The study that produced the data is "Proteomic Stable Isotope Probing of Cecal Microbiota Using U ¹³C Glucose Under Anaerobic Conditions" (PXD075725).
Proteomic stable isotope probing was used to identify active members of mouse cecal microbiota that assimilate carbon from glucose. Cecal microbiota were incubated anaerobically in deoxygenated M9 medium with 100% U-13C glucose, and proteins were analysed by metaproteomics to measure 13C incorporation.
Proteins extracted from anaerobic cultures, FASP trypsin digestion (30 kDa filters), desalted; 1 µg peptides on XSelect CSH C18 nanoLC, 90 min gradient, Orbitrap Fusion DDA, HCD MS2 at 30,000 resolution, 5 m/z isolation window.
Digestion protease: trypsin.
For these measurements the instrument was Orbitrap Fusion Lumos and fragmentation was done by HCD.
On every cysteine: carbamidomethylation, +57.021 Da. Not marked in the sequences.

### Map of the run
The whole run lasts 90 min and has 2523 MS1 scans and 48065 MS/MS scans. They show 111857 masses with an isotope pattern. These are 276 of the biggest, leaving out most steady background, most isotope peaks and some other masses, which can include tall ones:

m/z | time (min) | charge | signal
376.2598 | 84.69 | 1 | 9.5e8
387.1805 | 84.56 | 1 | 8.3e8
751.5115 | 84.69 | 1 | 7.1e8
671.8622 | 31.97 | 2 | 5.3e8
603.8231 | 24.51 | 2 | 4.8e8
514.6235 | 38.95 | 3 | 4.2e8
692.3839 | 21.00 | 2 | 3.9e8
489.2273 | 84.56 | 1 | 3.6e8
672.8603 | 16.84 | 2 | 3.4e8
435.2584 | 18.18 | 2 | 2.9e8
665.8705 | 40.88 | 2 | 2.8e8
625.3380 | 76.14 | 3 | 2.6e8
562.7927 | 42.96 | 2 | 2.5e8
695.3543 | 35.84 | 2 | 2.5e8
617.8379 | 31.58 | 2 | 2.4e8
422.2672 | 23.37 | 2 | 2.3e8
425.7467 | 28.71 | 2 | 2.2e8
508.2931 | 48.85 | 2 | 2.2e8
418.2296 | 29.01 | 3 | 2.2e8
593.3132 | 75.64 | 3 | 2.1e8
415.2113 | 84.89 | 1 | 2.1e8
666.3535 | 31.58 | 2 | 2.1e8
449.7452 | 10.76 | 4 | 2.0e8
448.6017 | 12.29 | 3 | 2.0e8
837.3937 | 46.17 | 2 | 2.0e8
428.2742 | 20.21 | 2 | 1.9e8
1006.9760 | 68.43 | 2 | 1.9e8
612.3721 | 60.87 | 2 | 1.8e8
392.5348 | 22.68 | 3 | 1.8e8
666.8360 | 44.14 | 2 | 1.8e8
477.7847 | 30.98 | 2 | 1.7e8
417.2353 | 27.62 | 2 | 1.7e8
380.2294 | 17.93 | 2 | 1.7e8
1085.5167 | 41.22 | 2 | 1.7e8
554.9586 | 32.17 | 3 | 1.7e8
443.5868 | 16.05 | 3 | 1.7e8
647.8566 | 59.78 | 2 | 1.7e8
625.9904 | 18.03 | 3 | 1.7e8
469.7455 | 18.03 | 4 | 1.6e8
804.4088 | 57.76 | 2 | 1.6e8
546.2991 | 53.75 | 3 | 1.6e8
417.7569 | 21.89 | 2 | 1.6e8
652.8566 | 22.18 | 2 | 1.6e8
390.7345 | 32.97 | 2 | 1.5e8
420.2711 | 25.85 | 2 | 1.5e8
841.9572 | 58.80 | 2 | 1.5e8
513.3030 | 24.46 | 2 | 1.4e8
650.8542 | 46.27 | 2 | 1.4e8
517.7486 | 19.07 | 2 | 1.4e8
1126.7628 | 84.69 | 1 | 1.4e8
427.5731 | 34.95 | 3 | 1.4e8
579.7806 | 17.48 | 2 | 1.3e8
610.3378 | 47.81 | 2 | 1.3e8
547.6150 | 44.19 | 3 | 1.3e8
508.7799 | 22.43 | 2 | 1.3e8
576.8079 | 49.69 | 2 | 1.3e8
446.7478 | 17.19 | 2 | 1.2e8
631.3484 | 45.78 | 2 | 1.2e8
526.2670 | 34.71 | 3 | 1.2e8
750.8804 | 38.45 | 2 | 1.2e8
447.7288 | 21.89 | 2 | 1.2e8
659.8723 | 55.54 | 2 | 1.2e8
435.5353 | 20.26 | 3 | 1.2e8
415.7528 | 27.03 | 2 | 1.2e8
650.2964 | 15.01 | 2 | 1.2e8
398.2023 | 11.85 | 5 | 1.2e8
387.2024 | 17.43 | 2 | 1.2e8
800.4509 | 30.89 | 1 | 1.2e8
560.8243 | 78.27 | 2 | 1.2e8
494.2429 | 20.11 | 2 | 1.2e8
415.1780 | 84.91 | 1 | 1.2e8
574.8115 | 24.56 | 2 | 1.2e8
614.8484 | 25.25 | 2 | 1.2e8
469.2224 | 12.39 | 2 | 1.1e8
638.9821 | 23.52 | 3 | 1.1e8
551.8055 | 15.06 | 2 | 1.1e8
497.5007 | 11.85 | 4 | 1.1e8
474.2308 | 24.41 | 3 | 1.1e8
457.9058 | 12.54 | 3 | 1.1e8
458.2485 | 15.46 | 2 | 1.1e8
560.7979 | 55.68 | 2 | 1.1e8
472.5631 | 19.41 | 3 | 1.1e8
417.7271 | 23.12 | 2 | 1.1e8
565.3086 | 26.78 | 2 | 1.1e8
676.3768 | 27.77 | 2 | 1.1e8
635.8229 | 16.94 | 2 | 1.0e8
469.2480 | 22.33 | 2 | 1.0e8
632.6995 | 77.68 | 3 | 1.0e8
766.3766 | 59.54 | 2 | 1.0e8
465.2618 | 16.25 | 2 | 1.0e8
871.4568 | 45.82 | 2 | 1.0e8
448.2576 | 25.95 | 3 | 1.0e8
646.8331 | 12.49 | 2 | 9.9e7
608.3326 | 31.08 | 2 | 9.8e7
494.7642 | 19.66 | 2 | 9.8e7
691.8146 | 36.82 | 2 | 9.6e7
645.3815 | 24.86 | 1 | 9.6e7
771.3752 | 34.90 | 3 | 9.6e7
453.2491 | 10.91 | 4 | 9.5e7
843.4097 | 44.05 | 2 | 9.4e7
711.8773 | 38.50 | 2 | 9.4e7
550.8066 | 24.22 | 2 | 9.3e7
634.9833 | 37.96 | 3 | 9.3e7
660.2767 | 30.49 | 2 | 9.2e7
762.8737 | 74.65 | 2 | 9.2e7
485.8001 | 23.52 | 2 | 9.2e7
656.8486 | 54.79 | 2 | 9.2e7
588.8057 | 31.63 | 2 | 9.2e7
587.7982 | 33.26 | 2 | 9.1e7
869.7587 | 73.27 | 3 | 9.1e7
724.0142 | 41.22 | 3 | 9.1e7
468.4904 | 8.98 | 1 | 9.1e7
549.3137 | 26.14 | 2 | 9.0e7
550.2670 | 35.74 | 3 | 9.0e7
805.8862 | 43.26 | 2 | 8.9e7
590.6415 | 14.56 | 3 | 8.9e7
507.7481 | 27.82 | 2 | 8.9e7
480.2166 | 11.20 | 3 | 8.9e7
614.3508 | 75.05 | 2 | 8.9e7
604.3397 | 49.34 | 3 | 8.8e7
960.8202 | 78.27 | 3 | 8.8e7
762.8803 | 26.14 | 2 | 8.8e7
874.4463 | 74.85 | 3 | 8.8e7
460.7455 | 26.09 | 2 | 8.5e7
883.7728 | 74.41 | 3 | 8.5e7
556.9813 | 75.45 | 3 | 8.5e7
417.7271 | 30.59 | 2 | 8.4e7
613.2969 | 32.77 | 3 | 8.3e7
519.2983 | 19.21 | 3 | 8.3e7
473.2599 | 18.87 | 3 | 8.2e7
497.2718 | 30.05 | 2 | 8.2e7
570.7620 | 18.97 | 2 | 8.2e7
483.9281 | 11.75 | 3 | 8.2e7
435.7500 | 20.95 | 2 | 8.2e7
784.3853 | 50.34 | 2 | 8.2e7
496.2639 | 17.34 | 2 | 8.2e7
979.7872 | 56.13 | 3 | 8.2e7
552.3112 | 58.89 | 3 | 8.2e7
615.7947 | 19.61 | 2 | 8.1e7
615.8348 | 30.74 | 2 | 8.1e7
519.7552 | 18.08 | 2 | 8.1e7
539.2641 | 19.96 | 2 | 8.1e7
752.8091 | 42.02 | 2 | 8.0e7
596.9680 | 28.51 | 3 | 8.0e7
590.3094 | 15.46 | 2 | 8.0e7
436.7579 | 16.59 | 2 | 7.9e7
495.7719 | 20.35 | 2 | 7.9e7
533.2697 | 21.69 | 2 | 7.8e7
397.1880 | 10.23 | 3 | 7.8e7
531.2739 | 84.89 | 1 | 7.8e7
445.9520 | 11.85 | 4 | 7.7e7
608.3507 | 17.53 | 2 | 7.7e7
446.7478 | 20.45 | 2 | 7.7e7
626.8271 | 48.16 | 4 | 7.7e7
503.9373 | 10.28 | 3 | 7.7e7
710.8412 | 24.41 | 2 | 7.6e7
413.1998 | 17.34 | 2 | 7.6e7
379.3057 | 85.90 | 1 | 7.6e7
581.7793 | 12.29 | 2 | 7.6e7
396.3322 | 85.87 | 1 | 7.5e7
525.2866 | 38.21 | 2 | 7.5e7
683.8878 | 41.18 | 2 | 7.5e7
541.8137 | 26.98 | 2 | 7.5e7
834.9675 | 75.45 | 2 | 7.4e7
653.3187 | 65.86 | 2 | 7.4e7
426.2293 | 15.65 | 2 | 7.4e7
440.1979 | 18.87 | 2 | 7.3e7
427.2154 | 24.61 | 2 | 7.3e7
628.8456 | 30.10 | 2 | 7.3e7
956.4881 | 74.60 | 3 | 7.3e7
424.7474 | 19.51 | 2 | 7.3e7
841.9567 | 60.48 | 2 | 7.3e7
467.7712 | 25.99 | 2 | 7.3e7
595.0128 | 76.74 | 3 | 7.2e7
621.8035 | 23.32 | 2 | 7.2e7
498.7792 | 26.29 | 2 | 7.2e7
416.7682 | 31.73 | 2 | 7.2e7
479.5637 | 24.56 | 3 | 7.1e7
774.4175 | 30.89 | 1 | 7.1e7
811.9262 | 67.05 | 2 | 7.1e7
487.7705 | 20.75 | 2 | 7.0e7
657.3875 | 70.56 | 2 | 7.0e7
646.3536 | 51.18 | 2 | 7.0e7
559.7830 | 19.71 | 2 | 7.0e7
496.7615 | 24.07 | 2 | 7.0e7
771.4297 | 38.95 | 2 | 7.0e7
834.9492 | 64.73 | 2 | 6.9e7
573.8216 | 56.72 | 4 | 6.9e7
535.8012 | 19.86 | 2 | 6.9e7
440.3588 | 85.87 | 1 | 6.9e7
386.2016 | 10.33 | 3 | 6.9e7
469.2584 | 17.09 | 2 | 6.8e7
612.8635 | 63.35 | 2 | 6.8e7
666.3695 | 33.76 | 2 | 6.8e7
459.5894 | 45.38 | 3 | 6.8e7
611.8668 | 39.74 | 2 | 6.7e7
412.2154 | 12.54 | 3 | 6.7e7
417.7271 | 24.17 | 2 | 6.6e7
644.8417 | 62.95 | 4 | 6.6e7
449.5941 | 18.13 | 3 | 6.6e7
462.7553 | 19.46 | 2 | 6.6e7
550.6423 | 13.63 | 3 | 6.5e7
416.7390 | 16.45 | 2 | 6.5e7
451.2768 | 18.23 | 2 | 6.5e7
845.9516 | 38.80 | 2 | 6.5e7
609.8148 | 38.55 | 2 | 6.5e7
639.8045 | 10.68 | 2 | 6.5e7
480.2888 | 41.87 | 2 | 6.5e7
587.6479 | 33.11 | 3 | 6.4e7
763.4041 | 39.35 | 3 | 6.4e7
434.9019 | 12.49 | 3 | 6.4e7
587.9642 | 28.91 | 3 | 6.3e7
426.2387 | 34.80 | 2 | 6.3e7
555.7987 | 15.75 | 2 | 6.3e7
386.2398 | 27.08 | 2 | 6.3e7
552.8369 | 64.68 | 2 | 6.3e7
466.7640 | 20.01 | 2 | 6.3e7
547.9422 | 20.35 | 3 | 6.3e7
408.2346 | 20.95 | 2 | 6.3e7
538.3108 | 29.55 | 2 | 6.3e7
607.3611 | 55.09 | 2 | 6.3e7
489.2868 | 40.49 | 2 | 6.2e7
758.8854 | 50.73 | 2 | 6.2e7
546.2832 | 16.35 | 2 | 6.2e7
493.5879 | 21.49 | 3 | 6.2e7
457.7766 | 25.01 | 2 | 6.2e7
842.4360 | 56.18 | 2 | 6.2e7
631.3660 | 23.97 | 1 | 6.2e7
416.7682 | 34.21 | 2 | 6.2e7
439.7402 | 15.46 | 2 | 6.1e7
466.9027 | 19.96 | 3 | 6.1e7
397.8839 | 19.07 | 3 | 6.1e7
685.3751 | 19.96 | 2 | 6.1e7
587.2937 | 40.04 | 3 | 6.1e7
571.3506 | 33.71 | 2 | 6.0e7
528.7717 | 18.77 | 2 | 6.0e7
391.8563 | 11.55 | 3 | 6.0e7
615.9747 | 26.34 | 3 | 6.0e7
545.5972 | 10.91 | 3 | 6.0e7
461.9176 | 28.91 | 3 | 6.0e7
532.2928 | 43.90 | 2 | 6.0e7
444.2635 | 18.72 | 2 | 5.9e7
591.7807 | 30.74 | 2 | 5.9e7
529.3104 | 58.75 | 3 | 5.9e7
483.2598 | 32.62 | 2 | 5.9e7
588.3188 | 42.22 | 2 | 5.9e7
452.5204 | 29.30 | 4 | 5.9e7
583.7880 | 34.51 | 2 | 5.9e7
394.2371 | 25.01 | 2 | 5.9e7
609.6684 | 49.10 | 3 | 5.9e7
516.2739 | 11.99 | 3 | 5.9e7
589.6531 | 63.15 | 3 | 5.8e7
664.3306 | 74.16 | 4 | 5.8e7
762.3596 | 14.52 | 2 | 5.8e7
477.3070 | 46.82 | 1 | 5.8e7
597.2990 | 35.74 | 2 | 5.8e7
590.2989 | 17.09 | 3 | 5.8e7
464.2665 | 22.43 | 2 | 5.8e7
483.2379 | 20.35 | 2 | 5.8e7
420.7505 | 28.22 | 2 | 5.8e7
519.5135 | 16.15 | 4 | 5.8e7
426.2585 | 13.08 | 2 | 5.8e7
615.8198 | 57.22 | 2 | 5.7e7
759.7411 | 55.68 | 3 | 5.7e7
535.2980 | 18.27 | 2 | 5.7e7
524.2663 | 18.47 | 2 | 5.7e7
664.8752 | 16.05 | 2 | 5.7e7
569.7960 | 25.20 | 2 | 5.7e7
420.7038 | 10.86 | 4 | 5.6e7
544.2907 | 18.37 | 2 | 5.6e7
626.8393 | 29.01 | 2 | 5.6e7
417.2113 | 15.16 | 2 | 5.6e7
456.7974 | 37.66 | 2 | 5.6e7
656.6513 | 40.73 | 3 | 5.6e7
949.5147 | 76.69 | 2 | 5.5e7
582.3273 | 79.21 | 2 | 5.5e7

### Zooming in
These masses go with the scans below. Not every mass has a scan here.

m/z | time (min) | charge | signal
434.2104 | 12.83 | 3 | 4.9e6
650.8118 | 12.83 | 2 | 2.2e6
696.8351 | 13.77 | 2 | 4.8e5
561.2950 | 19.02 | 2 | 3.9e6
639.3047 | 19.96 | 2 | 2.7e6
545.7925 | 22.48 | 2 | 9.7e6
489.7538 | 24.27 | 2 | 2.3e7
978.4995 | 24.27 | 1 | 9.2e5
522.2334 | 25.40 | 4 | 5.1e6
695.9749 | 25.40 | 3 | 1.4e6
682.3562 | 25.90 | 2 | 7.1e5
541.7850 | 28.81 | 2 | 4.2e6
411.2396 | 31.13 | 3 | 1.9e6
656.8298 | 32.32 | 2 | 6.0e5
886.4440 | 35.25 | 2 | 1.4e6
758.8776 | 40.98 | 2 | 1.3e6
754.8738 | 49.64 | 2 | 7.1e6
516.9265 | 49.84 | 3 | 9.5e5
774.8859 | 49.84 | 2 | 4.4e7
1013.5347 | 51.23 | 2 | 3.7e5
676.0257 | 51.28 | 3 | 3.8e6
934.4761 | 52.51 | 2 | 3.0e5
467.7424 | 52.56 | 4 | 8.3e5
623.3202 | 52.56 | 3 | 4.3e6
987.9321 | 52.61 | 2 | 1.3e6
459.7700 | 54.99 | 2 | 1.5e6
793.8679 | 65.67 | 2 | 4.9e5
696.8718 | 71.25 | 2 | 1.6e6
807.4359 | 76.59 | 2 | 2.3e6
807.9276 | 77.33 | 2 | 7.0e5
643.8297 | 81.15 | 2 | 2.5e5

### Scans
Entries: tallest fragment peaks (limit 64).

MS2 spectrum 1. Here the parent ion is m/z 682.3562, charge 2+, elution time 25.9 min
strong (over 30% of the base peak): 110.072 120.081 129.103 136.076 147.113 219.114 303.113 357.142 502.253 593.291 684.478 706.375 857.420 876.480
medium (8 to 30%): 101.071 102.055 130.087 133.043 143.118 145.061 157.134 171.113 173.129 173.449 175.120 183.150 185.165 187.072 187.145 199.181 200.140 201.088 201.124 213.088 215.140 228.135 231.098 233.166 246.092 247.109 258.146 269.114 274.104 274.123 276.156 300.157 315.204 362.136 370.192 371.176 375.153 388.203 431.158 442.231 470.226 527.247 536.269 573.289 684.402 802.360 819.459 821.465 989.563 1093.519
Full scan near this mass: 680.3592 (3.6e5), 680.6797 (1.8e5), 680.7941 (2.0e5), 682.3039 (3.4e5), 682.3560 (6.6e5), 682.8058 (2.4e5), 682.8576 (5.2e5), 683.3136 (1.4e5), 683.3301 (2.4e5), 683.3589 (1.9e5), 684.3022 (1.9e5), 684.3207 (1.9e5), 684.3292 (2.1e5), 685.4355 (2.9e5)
Matches:
* SGETIGIIGGTGSSK, 99%
Interpreted peaks: imm E 102.055 | y1-H2O 129.103 | y1-NH3 130.087 | b2 145.061 | y1 147.113 | int(IGG) 228.135 | b3 274.104 | b4-H2O 357.142 | b4 375.153 | b5-H2O 470.226 | b6-H2O 527.247 | y6 536.269 | y7 593.291 | y8 706.375 | y9 819.459 | y10 876.480 | y11 989.563

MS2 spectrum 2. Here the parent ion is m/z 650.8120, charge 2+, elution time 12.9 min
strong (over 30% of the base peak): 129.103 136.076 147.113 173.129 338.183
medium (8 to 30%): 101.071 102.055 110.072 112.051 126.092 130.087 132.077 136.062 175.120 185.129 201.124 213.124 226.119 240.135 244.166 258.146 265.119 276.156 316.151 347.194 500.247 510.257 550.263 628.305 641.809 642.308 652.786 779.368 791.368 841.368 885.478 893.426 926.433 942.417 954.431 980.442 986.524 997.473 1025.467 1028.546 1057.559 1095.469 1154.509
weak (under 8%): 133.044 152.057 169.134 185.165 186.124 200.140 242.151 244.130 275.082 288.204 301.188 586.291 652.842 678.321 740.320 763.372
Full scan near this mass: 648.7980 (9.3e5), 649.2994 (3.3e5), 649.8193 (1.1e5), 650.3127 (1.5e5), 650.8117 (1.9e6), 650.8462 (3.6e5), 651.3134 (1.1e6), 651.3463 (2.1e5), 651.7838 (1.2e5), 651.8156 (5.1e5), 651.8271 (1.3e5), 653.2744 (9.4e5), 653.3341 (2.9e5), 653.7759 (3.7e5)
Matches:
* ERVDQYYAEK, 99%
Interpreted peaks: imm Q 101.071 | a1 102.055 | y1-H2O 129.103 | y1-NH3 130.087 | imm Y 136.076 | y1 147.113 | y2-H2O 258.146 | y2 276.156 | y3 347.194 | b4 500.247 | y4 510.257 | y9²⁺ 586.291 | b5 628.305 | precursor-H2O²⁺ 641.809 | precursor-NH3²⁺ 642.308 | a6 763.372 | b6 791.368 | a7 926.433 | b7 954.431 | y8-H2O 997.473 | b8 1025.467 | b9 1154.509

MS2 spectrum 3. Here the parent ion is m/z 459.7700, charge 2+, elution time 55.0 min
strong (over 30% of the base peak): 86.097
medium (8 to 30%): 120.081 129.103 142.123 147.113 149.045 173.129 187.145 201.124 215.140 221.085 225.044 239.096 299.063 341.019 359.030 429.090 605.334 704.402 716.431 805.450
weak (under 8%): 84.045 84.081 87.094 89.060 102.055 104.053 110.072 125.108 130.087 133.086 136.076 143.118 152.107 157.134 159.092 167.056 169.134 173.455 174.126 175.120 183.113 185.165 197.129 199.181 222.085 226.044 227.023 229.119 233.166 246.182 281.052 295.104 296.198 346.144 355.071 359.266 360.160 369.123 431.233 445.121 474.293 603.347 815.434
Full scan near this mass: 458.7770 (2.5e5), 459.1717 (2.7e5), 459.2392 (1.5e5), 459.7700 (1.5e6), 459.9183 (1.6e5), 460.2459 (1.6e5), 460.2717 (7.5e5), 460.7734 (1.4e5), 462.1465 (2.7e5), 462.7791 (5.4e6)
Matches:
* LTVMDLVK, 99%
Interpreted peaks: imm K-NH3 84.081 | imm L/I 86.097 | imm M 104.053 | y1-H2O 129.103 | y1-NH3 130.087 | y1 147.113 | int(TV-CO) 173.129 | int(TV-H2O) 183.113 | a2 187.145 | b2-H2O 197.129 | int(TV) 201.124 | b2 215.140 | int(DL) 229.119 | y2 246.182 | b3-H2O 296.198 | int(VMD) 346.144 | y3 359.266 | int(MDL) 360.160 | y4 474.293 | y5 605.334 | y6 704.402 | y7 805.450

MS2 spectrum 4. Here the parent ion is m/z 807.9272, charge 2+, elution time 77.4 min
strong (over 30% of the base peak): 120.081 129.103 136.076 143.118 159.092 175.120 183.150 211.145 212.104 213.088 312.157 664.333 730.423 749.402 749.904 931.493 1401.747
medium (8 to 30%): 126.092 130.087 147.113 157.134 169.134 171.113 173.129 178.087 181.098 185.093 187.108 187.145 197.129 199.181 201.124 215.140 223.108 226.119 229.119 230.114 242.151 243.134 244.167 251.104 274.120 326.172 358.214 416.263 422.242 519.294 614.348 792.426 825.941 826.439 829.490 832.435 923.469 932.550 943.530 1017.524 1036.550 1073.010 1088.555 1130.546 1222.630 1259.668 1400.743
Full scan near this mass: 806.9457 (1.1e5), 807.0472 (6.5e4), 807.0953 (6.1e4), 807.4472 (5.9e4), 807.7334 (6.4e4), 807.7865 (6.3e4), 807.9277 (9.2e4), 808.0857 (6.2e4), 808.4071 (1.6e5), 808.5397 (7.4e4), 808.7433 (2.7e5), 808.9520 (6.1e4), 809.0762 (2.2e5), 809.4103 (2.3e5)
Matches: unidentified

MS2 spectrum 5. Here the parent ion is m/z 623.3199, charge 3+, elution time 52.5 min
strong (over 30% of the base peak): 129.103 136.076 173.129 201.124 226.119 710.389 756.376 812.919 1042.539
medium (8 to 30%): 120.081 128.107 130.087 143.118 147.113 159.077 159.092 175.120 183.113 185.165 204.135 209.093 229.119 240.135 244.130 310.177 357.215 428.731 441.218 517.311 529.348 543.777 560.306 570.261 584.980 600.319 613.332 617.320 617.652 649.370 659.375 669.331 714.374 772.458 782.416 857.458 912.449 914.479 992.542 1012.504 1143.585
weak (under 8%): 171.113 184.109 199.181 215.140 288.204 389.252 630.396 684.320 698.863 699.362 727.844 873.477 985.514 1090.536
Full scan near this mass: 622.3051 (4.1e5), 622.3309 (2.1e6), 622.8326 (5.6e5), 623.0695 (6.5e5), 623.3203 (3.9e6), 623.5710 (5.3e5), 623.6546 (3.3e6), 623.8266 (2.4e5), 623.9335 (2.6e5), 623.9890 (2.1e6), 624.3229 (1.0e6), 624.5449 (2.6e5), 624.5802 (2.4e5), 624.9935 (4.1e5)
Matches:
* DKIDRIDTELVEMYK, 99%
Interpreted peaks: y1-H2O 129.103 | y1-NH3 130.087 | imm Y 136.076 | y1 147.113 | b2-H2O 226.119 | int(ID) 229.119 | b2 244.130 | y2 310.177 | b3 357.215 | b7²⁺ 428.731 | y3 441.218 | b9²⁺ 543.777 | y4 570.261 | y14³⁺ 584.980 | b10²⁺ 600.319 | precursor-H2O³⁺ 617.320 | precursor-NH3³⁺ 617.652 | y5 669.331 | y11²⁺ 698.863 | y11²⁺ 13C 699.362 | b12²⁺ 714.374 | y12²⁺ 756.376 | y6 782.416 | y13²⁺ 812.919 | y8 1012.504
Apparently also in the isolation window: VTGAGFPFYVGK (2+), giving b2 201.124 | y2 204.135 | y6 710.389 | y7 857.458 | y8 914.479 | y9 985.514 | y10 1042.539 | y11 1143.585

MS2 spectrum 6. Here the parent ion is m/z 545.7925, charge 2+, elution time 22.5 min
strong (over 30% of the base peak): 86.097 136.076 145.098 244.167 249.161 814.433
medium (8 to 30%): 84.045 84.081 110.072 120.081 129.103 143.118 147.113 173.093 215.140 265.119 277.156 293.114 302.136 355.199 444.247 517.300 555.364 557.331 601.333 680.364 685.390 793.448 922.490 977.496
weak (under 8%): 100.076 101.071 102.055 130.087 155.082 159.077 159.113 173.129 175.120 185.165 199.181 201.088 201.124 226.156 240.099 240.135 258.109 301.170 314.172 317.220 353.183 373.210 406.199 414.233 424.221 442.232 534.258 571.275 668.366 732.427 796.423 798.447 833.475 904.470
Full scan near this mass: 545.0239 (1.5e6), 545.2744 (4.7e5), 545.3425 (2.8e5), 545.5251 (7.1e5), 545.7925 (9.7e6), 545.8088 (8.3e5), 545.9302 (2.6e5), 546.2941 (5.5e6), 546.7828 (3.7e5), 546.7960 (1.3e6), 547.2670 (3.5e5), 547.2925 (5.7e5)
Matches:
* LYEQLAEPK, 99%
Interpreted peaks: imm E-H2O 84.045 | imm K-NH3 84.081 | imm L/I 86.097 | imm Q 101.071 | imm E 102.055 | y1-H2O 129.103 | y1-NH3 130.087 | imm Y 136.076 | y1 147.113 | int(AE-CO) 173.093 | int(AE) 201.088 | y2-H2O 226.156 | int(EQ-H2O) 240.099 | y2 244.167 | a2 249.161 | int(EQ) 258.109 | int(YE-CO) 265.119 | b2 277.156 | int(YE) 293.114 | int(LAE) 314.172 | y3-H2O 355.199 | y3 373.210 | b3 406.199 | int(EQLA) 442.232 | y4 444.247 | b4 534.258 | y5 557.331 | y6-NH3 668.366 | y6 685.390 | y7-H2O 796.423 | y7 814.433 | y8 977.496

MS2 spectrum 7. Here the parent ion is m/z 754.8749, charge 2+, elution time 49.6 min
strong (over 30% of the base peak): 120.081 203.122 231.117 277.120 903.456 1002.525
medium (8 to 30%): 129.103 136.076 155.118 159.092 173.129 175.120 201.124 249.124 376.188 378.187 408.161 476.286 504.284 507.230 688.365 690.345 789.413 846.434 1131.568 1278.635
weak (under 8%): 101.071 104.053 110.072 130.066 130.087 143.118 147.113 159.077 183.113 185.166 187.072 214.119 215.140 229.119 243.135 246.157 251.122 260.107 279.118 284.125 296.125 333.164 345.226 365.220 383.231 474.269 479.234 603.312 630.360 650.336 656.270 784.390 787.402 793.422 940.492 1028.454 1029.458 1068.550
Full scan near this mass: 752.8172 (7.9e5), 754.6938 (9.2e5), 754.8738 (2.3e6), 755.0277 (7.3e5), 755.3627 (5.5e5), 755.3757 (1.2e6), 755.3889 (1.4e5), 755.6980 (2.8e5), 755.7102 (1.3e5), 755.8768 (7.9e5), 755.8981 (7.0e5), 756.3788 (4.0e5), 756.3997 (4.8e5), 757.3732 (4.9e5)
Matches:
* VMFEVGGVSEEVAR, 99%
Interpreted peaks: imm M 104.053 | imm F 120.081 | y1 175.120 | int(EV-CO) 201.124 | a2 203.122 | int(VGG) 214.119 | int(EV) 229.119 | b2 231.117 | y2 246.157 | int(FE-CO) 249.124 | int(MF-CO) 251.122 | int(FE) 277.120 | int(MF) 279.118 | y3 345.226 | int(FEV) 376.188 | b3 378.187 | int(MFE) 408.161 | y4 474.269 | a4 479.234 | b4 507.230 | y5 603.312 | y6 690.345 | y7 789.413 | y8 846.434 | y9 903.456 | y10 1002.525 | y11 1131.568 | y12 1278.635

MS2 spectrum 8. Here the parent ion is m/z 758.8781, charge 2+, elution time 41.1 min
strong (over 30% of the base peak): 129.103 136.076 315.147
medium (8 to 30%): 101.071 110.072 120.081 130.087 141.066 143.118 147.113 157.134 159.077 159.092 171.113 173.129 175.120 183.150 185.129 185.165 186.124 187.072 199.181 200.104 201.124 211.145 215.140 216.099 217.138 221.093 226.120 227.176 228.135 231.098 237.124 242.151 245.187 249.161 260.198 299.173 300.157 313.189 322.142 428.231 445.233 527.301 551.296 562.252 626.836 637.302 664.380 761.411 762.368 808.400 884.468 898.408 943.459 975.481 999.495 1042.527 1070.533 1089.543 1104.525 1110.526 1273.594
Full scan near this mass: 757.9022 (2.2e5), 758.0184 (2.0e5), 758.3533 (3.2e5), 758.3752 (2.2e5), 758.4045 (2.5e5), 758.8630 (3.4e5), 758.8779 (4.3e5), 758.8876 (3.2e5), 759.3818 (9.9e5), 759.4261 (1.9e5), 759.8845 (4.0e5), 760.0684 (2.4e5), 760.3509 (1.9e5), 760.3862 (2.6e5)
Matches:
* DALLENVTVDENGK, 90%
Interpreted peaks: y1-H2O 129.103 | y1-NH3 130.087 | y1 147.113 | a2 159.077 | y2-H2O 186.124 | b2 187.072 | b3 300.157 | y5 562.252 | y7 762.368 | y9 975.481 | b10 1070.533 | y10 1104.525

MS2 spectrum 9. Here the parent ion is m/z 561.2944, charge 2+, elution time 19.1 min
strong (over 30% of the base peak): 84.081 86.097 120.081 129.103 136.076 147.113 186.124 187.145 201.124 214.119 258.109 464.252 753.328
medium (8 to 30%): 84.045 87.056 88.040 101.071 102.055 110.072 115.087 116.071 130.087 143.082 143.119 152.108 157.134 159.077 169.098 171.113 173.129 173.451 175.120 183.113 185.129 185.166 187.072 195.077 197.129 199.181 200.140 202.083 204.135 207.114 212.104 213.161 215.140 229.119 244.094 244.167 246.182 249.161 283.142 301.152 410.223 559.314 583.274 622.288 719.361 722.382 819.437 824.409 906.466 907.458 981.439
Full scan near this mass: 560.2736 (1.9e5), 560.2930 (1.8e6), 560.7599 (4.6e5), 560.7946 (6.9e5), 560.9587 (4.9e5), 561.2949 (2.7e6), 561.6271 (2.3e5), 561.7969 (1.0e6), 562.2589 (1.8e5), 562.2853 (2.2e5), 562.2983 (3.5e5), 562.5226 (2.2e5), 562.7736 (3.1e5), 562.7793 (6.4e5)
Matches:
* LTNSEIPYGK, 70%
* other, 30%
Interpreted peaks: imm E-H2O 84.045 | imm K-NH3 84.081 | imm L/I 86.097 | imm N 87.056 | imm E 102.055 | y1-H2O 129.103 | y1-NH3 130.087 | imm Y 136.076 | y1 147.113 | y2-H2O 186.124 | a2 187.145 | b2-H2O 197.129 | y2 204.135 | b2 215.140 | y4 464.252 | y8 907.458
Apparently also in the isolation window: VNSPGGAVFGSK (2+), giving b2 214.119 | b3 301.152 | y8 722.382 | y9 819.437 | y10 906.466

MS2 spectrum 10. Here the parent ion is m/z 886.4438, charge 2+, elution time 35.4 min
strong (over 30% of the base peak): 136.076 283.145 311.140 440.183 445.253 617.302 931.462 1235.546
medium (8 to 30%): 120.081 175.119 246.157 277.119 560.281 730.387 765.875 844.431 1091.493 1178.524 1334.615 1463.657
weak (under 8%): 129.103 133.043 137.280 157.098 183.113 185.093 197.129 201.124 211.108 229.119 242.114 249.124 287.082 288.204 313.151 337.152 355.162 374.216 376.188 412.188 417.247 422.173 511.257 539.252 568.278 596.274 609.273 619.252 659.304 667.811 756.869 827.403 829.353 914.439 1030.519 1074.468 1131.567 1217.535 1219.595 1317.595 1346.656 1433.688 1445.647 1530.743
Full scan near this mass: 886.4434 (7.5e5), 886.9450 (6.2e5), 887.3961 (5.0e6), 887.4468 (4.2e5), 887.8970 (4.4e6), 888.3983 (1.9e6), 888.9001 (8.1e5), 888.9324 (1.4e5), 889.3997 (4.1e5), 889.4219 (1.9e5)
Matches:
* AAVPSGASTGENEAIELR, 90%
Interpreted peaks: y1 175.119 | y2 288.204 | y3 417.247 | y15-H2O²⁺ 756.869 | y15²⁺ 765.875 | y9 1030.519 | y10 1131.567 | y13 1346.656 | y14 1433.688 | y15 1530.743
Apparently also in the isolation window: YFEVGSCSNLGDAQAR (2+), giving y2 246.157 | b2 311.140 | y3 374.216 | b3 440.183 | y4 445.253 | b4 539.252 | y5 560.281 | b5 596.274 | y6 617.302 | y7 730.387 | y8 844.431 | y9 931.462 | y10 1091.493 | y11 1178.524 | y12 1235.546 | y13 1334.615 | y14 1463.657

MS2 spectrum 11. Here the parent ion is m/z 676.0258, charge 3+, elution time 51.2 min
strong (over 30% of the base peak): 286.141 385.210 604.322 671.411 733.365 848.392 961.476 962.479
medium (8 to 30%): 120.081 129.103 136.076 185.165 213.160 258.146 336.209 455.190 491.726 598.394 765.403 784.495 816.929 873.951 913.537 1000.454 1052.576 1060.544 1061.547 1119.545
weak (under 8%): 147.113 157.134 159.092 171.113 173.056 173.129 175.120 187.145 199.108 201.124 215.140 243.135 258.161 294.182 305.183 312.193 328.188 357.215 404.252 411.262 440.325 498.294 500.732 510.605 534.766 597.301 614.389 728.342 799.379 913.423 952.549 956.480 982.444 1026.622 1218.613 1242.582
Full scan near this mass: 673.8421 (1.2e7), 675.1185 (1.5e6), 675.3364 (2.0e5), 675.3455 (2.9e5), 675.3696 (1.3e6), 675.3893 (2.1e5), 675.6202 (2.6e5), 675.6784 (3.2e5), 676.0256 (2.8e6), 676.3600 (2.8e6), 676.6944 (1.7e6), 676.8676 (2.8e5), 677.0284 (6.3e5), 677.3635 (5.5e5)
Matches:
* TSHSAIMANSLEIPAVVGTK, 99%
Interpreted peaks: y1-H2O 129.103 | y1 147.113 | y3 305.183 | y7²⁺ 336.209 | y4 404.252 | b10-H2O²⁺ 491.726 | b10²⁺ 500.732 | b6 597.301 | y7 671.411 | b7 728.342 | y8 784.495 | b8 799.379 | b9 913.423 | y9 913.537 | b10-H2O 982.444 | b10 1000.454 | y10 1026.622 | b12 1242.582

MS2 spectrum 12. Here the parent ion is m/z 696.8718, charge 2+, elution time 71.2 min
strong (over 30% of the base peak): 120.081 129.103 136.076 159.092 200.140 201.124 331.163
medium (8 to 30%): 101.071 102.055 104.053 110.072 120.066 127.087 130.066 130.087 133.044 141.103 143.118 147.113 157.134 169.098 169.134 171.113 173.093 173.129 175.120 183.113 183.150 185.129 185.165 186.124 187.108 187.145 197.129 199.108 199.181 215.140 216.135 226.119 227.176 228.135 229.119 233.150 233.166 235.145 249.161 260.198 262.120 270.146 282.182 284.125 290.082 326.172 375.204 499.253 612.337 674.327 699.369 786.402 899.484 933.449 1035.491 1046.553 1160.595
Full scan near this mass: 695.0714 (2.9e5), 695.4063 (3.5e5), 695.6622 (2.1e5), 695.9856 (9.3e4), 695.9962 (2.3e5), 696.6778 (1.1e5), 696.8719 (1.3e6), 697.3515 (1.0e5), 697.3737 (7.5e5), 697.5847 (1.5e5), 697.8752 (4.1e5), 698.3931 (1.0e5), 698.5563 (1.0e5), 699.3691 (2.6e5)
Matches:
* SKDPALSSLFNLT, 99%
Interpreted peaks: y1-H2O 102.055 | y1 120.066 | imm F 120.081 | b2-NH3 199.108 | y2-H2O 215.140 | b2 216.135 | y2 233.150 | int(PAL) 282.182 | int(DPA) 284.125 | b3 331.163 | int(LFN) 375.204 | b5 499.253 | b6 612.337 | b7 699.369 | b8 786.402 | b9 899.484 | b10 1046.553 | b11 1160.595

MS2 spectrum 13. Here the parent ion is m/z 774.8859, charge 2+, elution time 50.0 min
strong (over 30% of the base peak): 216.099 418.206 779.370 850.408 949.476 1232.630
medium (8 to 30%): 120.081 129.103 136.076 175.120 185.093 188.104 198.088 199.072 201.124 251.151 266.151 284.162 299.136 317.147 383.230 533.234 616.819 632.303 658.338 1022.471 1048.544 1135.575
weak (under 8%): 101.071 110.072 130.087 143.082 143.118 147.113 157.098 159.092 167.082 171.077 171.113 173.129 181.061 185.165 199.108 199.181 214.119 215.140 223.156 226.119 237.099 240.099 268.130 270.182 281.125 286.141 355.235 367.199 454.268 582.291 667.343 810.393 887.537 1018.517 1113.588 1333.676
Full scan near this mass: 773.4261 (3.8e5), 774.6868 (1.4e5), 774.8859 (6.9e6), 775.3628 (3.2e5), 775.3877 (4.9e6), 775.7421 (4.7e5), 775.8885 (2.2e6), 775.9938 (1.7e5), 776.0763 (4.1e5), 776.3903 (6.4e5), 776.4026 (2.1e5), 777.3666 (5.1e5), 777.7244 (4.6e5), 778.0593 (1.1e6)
Matches:
* NTTPSVVAFVDGGER, 99%
Interpreted peaks: imm F 120.081 | int(VA-CO) 143.118 | int(PS-CO) 157.098 | int(PS-H2O) 167.082 | int(VA) 171.113 | y1 175.120 | int(PS) 185.093 | a2 188.104 | b2-H2O 198.088 | b2-NH3 199.072 | int(TP) 199.108 | b2 216.099 | int(PSV-H2O) 266.151 | int(TPS-H2O) 268.130 | int(VVA) 270.182 | int(PSV) 284.162 | int(TPS) 286.141 | b3-H2O 299.136 | b3 317.147 | int(PSVV) 383.230 | y4 418.206 | int(PSVVA) 454.268 | y5 533.234 | b6-H2O 582.291 | y12²⁺ 616.819 | y6 632.303 | y13-H2O²⁺ 658.338 | y13²⁺ 667.343 | y7 779.370 | y8 850.408 | y9 949.476 | y10 1048.544 | y11 1135.575 | y12 1232.630 | y13 1333.676

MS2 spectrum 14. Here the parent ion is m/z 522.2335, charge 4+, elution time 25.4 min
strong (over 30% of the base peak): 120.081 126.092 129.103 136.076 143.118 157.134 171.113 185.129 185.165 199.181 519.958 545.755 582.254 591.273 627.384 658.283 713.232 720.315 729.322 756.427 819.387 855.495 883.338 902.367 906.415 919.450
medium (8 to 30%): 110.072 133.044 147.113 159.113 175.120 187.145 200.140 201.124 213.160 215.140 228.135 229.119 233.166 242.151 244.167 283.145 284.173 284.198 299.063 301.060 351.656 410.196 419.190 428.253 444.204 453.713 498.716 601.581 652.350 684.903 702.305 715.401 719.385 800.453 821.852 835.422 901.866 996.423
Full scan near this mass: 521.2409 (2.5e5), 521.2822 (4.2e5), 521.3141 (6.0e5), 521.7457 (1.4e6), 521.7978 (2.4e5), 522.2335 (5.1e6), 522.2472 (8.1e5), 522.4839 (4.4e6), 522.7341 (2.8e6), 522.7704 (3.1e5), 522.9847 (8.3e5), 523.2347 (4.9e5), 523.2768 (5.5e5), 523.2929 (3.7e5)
Matches:
* IGICGEHGGDPSSVEFCHK, 99%
Interpreted peaks: imm H 110.072 | imm F 120.081 | y1-H2O 129.103 | imm C(cam) 133.044 | a2 143.118 | y1 147.113 | b2 171.113 | y2 284.173 | b3 284.198 | y5-H2O²⁺ 351.656 | y6²⁺ 410.196 | y3 444.204 | y7²⁺ 453.713 | b10²⁺ 498.716 | y9²⁺ 545.755 | y4 591.273 | y16³⁺ 601.581 | y18³⁺ 658.283 | y5-H2O 702.305 | y5 720.315 | y6 819.387 | y7 906.415 | b10 996.423

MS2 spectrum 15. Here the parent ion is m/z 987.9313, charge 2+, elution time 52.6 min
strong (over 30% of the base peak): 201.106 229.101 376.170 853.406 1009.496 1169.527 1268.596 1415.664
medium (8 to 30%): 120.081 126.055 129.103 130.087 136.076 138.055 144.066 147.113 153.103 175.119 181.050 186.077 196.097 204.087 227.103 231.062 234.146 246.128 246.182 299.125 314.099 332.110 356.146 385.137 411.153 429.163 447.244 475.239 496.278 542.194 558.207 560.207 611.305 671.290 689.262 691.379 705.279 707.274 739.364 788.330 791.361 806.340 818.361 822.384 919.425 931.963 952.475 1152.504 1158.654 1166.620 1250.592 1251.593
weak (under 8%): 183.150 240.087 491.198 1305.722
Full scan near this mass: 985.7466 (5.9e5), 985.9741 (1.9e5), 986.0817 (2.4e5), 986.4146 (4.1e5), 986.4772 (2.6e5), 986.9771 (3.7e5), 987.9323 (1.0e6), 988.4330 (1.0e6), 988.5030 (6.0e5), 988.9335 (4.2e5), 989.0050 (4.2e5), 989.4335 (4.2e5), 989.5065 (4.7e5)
Matches:
* DDTPMFVCGVNQDSYVK, 99%
Interpreted peaks: imm F 120.081 | y1-H2O 129.103 | y1-NH3 130.087 | imm Y 136.076 | y1 147.113 | int(PM-CO) 201.106 | int(PM) 229.101 | b2 231.062 | y2 246.182 | b3-H2O 314.099 | b3 332.110 | int(PMF) 376.170 | b4-H2O 411.153 | b4 429.163 | int(PMFV) 475.239 | y4 496.278 | b5-H2O 542.194 | b5 560.207 | y5 611.305 | b6-H2O 689.262 | b6 707.274 | y6 739.364 | b7-H2O 788.330 | b7 806.340 | y14²⁺ 822.384 | y7 853.406 | y8 952.475 | y9 1009.496 | y10-NH3 1152.504 | y10 1169.527 | y11-H2O 1250.592 | y11-H2O 13C 1251.593 | y11 1268.596 | y12 1415.664
Apparently also in the isolation window: IPEESDFPEIKPNFVSK (2+), giving y2 234.146 | b6 671.290 | y6 691.379 | b7 818.361 | y10 1158.654 | y11 1305.722

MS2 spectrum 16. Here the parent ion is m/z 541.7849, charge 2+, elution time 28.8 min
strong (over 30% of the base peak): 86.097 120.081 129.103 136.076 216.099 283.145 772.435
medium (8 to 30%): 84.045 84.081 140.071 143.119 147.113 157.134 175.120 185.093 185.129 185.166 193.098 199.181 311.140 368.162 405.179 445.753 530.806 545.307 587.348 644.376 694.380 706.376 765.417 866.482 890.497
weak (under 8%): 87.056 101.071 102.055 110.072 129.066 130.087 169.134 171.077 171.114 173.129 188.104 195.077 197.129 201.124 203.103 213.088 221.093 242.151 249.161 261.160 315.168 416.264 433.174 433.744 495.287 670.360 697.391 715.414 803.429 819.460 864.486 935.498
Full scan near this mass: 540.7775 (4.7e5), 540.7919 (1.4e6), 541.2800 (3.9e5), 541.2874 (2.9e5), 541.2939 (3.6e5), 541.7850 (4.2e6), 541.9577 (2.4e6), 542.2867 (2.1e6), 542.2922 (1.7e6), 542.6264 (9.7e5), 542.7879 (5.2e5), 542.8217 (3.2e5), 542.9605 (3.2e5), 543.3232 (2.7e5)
Matches:
* FYGAVEQIR, 99%
Interpreted peaks: imm E-H2O 84.045 | imm L/I 86.097 | imm Q 101.071 | imm E 102.055 | imm F 120.081 | int(GA) 129.066 | imm Y 136.076 | int(AV-CO) 143.119 | int(AV) 171.114 | y1 175.120 | int(YG-CO) 193.098 | int(YG) 221.093 | int(QI) 242.151 | a2 283.145 | b2 311.140 | b3 368.162 | y3 416.264 | y4 545.307 | y5 644.376 | y6 715.414 | y7 772.435 | y8 935.498

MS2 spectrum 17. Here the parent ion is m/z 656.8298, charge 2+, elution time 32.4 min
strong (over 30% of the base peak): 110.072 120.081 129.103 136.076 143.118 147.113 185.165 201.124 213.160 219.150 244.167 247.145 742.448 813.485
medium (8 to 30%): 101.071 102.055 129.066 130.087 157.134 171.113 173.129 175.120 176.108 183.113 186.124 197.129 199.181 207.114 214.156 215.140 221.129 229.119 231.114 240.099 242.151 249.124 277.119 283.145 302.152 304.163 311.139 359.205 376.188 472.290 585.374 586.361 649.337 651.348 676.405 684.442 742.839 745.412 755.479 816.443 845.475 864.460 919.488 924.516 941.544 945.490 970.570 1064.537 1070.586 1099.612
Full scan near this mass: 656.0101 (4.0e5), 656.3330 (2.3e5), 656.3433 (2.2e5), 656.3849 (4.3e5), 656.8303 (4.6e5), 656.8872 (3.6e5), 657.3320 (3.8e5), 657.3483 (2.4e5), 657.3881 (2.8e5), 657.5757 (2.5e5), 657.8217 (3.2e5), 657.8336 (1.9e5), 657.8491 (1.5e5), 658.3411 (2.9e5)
Matches:
* FTAENVYNQVK, 75%
* other, 25%
Interpreted peaks: imm Q 101.071 | imm E 102.055 | imm F 120.081 | y1-H2O 129.103 | y1-NH3 130.087 | imm Y 136.076 | y1 147.113 | a2 221.129 | b2-H2O 231.114 | b2 249.124 | b3-H2O 302.152 | y5 651.348 | y7 864.460 | y9 1064.537

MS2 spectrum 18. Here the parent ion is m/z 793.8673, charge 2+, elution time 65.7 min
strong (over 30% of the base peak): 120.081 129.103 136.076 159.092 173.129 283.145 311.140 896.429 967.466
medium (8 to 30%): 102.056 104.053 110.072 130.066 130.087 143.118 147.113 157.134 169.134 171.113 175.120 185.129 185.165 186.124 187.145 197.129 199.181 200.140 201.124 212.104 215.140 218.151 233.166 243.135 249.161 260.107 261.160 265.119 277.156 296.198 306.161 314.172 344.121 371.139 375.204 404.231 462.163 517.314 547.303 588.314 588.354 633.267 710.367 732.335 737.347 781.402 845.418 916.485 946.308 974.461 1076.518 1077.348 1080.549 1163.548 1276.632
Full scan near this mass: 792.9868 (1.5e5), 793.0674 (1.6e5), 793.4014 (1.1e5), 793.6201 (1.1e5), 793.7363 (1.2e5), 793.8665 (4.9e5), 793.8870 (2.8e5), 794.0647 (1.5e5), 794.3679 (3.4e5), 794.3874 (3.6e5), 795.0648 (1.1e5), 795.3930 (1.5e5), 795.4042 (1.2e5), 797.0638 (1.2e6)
Matches:
* GGNDYLADAYAGIMR, 99%
Interpreted peaks: imm M 104.053 | imm Y 136.076 | y1 175.120 | y2 306.161 | b4 344.121 | y5 547.303 | y6 710.367 | y7 781.402 | y8 896.429 | y9 967.466 | y10 1080.549

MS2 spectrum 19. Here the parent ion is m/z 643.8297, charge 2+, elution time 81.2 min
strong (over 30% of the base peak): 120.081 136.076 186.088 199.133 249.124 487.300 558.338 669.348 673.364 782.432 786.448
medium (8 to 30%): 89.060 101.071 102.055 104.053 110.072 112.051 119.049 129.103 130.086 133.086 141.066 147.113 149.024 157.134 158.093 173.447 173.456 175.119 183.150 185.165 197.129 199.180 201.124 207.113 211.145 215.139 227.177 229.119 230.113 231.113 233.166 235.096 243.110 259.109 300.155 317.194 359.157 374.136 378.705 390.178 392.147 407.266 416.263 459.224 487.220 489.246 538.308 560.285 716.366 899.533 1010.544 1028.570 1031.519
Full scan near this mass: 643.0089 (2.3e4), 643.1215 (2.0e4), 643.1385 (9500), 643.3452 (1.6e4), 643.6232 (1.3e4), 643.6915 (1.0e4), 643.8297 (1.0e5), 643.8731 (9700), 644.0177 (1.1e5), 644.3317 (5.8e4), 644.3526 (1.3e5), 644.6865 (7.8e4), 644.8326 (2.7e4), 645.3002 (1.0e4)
Matches:
* EFDLLMMFIK, 99%
Interpreted peaks: a1 102.055 | imm M 104.053 | imm F 120.081 | y1-H2O 129.103 | y1-NH3 130.086 | y1 147.113 | a2 249.124 | b2-H2O 259.109 | b3-H2O 374.136 | b3 392.147 | y3 407.266 | b4-H2O 487.220 | y4 538.308 | y5 669.348 | y6 782.432 | y8 1010.544

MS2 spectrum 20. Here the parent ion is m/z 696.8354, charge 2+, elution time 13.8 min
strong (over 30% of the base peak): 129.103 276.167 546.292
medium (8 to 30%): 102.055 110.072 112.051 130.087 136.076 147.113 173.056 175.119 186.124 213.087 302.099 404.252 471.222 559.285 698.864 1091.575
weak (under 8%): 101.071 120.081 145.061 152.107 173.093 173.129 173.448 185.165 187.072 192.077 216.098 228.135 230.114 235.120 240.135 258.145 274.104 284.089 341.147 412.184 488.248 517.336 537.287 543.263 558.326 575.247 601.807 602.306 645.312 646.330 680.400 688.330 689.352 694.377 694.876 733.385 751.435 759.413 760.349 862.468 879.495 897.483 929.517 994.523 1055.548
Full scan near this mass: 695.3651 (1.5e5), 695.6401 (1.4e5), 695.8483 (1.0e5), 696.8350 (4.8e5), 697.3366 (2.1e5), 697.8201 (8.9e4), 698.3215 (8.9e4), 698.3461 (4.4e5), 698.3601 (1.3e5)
Matches:
* DGEPDQAYIKEK, 99%
Interpreted peaks: imm Q 101.071 | imm E 102.055 | y1-H2O 129.103 | y1-NH3 130.087 | imm Y 136.076 | a2 145.061 | y1 147.113 | b2 173.056 | y2-H2O 258.145 | a3 274.104 | b3-H2O 284.089 | b3 302.099 | int(PDQ) 341.147 | y3 404.252 | int(PDQA) 412.184 | y4 517.336 | y9-H2O²⁺ 537.287 | y9²⁺ 546.292 | int(PDQAY) 575.247 | y10-H2O²⁺ 601.807 | y10-NH3²⁺ 602.306 | y5 680.400 | precursor-NH3²⁺ 688.330 | y6 751.435 | y7-NH3 862.468 | y7 879.495 | y8 994.523 | y9 1091.575

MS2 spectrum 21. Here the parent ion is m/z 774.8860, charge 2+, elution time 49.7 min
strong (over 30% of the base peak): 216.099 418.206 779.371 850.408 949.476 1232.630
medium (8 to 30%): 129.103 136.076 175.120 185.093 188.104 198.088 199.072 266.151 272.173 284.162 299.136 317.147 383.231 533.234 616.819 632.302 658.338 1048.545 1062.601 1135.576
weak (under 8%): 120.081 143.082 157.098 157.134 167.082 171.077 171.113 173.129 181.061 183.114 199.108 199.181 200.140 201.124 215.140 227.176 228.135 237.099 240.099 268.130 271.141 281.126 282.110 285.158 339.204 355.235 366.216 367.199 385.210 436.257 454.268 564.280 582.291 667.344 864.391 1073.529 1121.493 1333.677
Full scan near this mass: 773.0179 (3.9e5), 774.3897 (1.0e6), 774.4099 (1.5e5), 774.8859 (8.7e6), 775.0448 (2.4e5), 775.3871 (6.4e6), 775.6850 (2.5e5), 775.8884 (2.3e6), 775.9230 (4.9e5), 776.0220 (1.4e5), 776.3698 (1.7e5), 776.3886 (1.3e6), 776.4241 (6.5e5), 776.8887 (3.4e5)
Same precursor as scan 13 and at about the same time. Shared peaks include that scan's y8, y9, y10, y11, y12, y12²⁺, y13 and y13²⁺.
Matches:
* NTTPSVVAFVDGGER, 99%
Interpreted peaks: imm F 120.081 | int(PS-CO) 157.098 | int(PS-H2O) 167.082 | int(VA) 171.113 | y1 175.120 | int(PS) 185.093 | a2 188.104 | b2-H2O 198.088 | b2-NH3 199.072 | int(TP) 199.108 | b2 216.099 | int(PSV-H2O) 266.151 | int(PSV) 284.162 | b3-H2O 299.136 | b3 317.147 | int(PSVV) 383.231 | int(TPSV) 385.210 | y4 418.206 | int(PSVVA) 454.268 | y5 533.234 | b6-H2O 582.291 | y12²⁺ 616.819 | y6 632.302 | y13-H2O²⁺ 658.338 | y13²⁺ 667.344 | y7 779.371 | y8 850.408 | y9 949.476 | y10 1048.545 | y11 1135.576 | y12 1232.630 | y13 1333.677

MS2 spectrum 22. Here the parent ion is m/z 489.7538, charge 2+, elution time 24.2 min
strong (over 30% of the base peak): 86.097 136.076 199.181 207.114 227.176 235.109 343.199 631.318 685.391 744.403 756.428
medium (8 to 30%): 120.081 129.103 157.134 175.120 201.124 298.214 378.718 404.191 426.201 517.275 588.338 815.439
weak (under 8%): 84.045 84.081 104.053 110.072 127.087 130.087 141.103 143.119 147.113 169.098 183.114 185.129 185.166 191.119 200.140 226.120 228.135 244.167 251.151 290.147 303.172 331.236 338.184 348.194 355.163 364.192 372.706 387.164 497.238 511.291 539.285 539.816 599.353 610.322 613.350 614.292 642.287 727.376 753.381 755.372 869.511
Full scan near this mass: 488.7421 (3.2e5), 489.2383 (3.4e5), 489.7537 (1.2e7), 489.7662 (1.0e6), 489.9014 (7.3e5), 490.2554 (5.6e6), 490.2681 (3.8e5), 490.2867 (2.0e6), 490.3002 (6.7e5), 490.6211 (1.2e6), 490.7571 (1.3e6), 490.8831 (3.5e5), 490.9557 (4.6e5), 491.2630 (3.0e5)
Matches:
* YAINLNDR, 99%
Interpreted peaks: imm L/I 86.097 | imm Y 136.076 | int(AI-CO) 157.134 | y1 175.120 | int(AI) 185.129 | int(IN-CO) 200.140 | a2 207.114 | int(IN) 228.135 | b2 235.109 | y2 290.147 | b3 348.194 | y6-NH3²⁺ 364.192 | y6²⁺ 372.706 | y3-NH3 387.164 | y3 404.191 | y4 517.275 | y5-NH3 614.292 | y5 631.318 | y6-NH3 727.376 | y6 744.403 | y7 815.439

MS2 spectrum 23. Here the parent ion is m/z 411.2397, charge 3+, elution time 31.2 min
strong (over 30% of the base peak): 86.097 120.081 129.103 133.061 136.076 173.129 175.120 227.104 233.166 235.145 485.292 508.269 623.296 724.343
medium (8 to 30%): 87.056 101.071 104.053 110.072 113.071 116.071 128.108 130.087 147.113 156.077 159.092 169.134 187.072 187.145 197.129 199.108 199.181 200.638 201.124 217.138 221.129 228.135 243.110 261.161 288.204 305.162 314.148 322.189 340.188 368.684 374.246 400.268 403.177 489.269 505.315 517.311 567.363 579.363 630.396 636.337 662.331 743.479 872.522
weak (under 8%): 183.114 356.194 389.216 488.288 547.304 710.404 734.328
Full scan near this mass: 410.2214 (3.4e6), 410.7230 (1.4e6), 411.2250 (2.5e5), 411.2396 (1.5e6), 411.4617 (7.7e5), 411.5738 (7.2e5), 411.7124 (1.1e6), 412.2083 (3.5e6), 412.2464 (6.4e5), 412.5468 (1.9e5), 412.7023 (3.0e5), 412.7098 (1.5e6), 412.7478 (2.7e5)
Matches:
* YVPEIIKVDR, 99%
Interpreted peaks: imm L/I 86.097 | imm Y 136.076 | y1 175.120 | a2 235.145 | int(PEI) 340.188 | y3 389.216 | y8²⁺ 485.292 | y4 517.311 | y5 630.396 | y6 743.479 | y7 872.522

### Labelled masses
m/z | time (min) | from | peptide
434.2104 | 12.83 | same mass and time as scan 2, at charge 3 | ERVDQYYAEK
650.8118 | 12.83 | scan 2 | ERVDQYYAEK
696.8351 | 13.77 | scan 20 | DGEPDQAYIKEK
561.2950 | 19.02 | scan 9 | LTNSEIPYGK (uncertain)
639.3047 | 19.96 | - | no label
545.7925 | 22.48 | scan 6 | LYEQLAEPK
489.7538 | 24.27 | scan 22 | YAINLNDR
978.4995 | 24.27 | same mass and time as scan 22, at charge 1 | YAINLNDR
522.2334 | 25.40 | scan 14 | IGICGEHGGDPSSVEFCHK
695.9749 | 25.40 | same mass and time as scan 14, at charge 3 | IGICGEHGGDPSSVEFCHK
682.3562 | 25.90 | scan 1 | SGETIGIIGGTGSSK
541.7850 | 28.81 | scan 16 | FYGAVEQIR
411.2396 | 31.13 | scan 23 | YVPEIIKVDR
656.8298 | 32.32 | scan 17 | FTAENVYNQVK (uncertain)
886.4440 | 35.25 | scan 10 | AAVPSGASTGENEAIELR
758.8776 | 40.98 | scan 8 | DALLENVTVDENGK
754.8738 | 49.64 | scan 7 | VMFEVGGVSEEVAR
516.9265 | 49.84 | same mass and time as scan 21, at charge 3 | NTTPSVVAFVDGGER
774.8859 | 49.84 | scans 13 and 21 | NTTPSVVAFVDGGER
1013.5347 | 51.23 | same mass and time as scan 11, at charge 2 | TSHSAIMANSLEIPAVVGTK
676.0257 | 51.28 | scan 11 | TSHSAIMANSLEIPAVVGTK
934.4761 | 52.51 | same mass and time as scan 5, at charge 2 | DKIDRIDTELVEMYK
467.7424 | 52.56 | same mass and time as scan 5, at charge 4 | DKIDRIDTELVEMYK
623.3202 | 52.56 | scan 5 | DKIDRIDTELVEMYK
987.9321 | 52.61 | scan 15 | DDTPMFVCGVNQDSYVK
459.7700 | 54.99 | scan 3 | LTVMDLVK
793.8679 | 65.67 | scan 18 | GGNDYLADAYAGIMR
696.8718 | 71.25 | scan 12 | SKDPALSSLFNLT
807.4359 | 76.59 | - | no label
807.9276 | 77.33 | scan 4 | no label
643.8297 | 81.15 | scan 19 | EFDLLMMFIK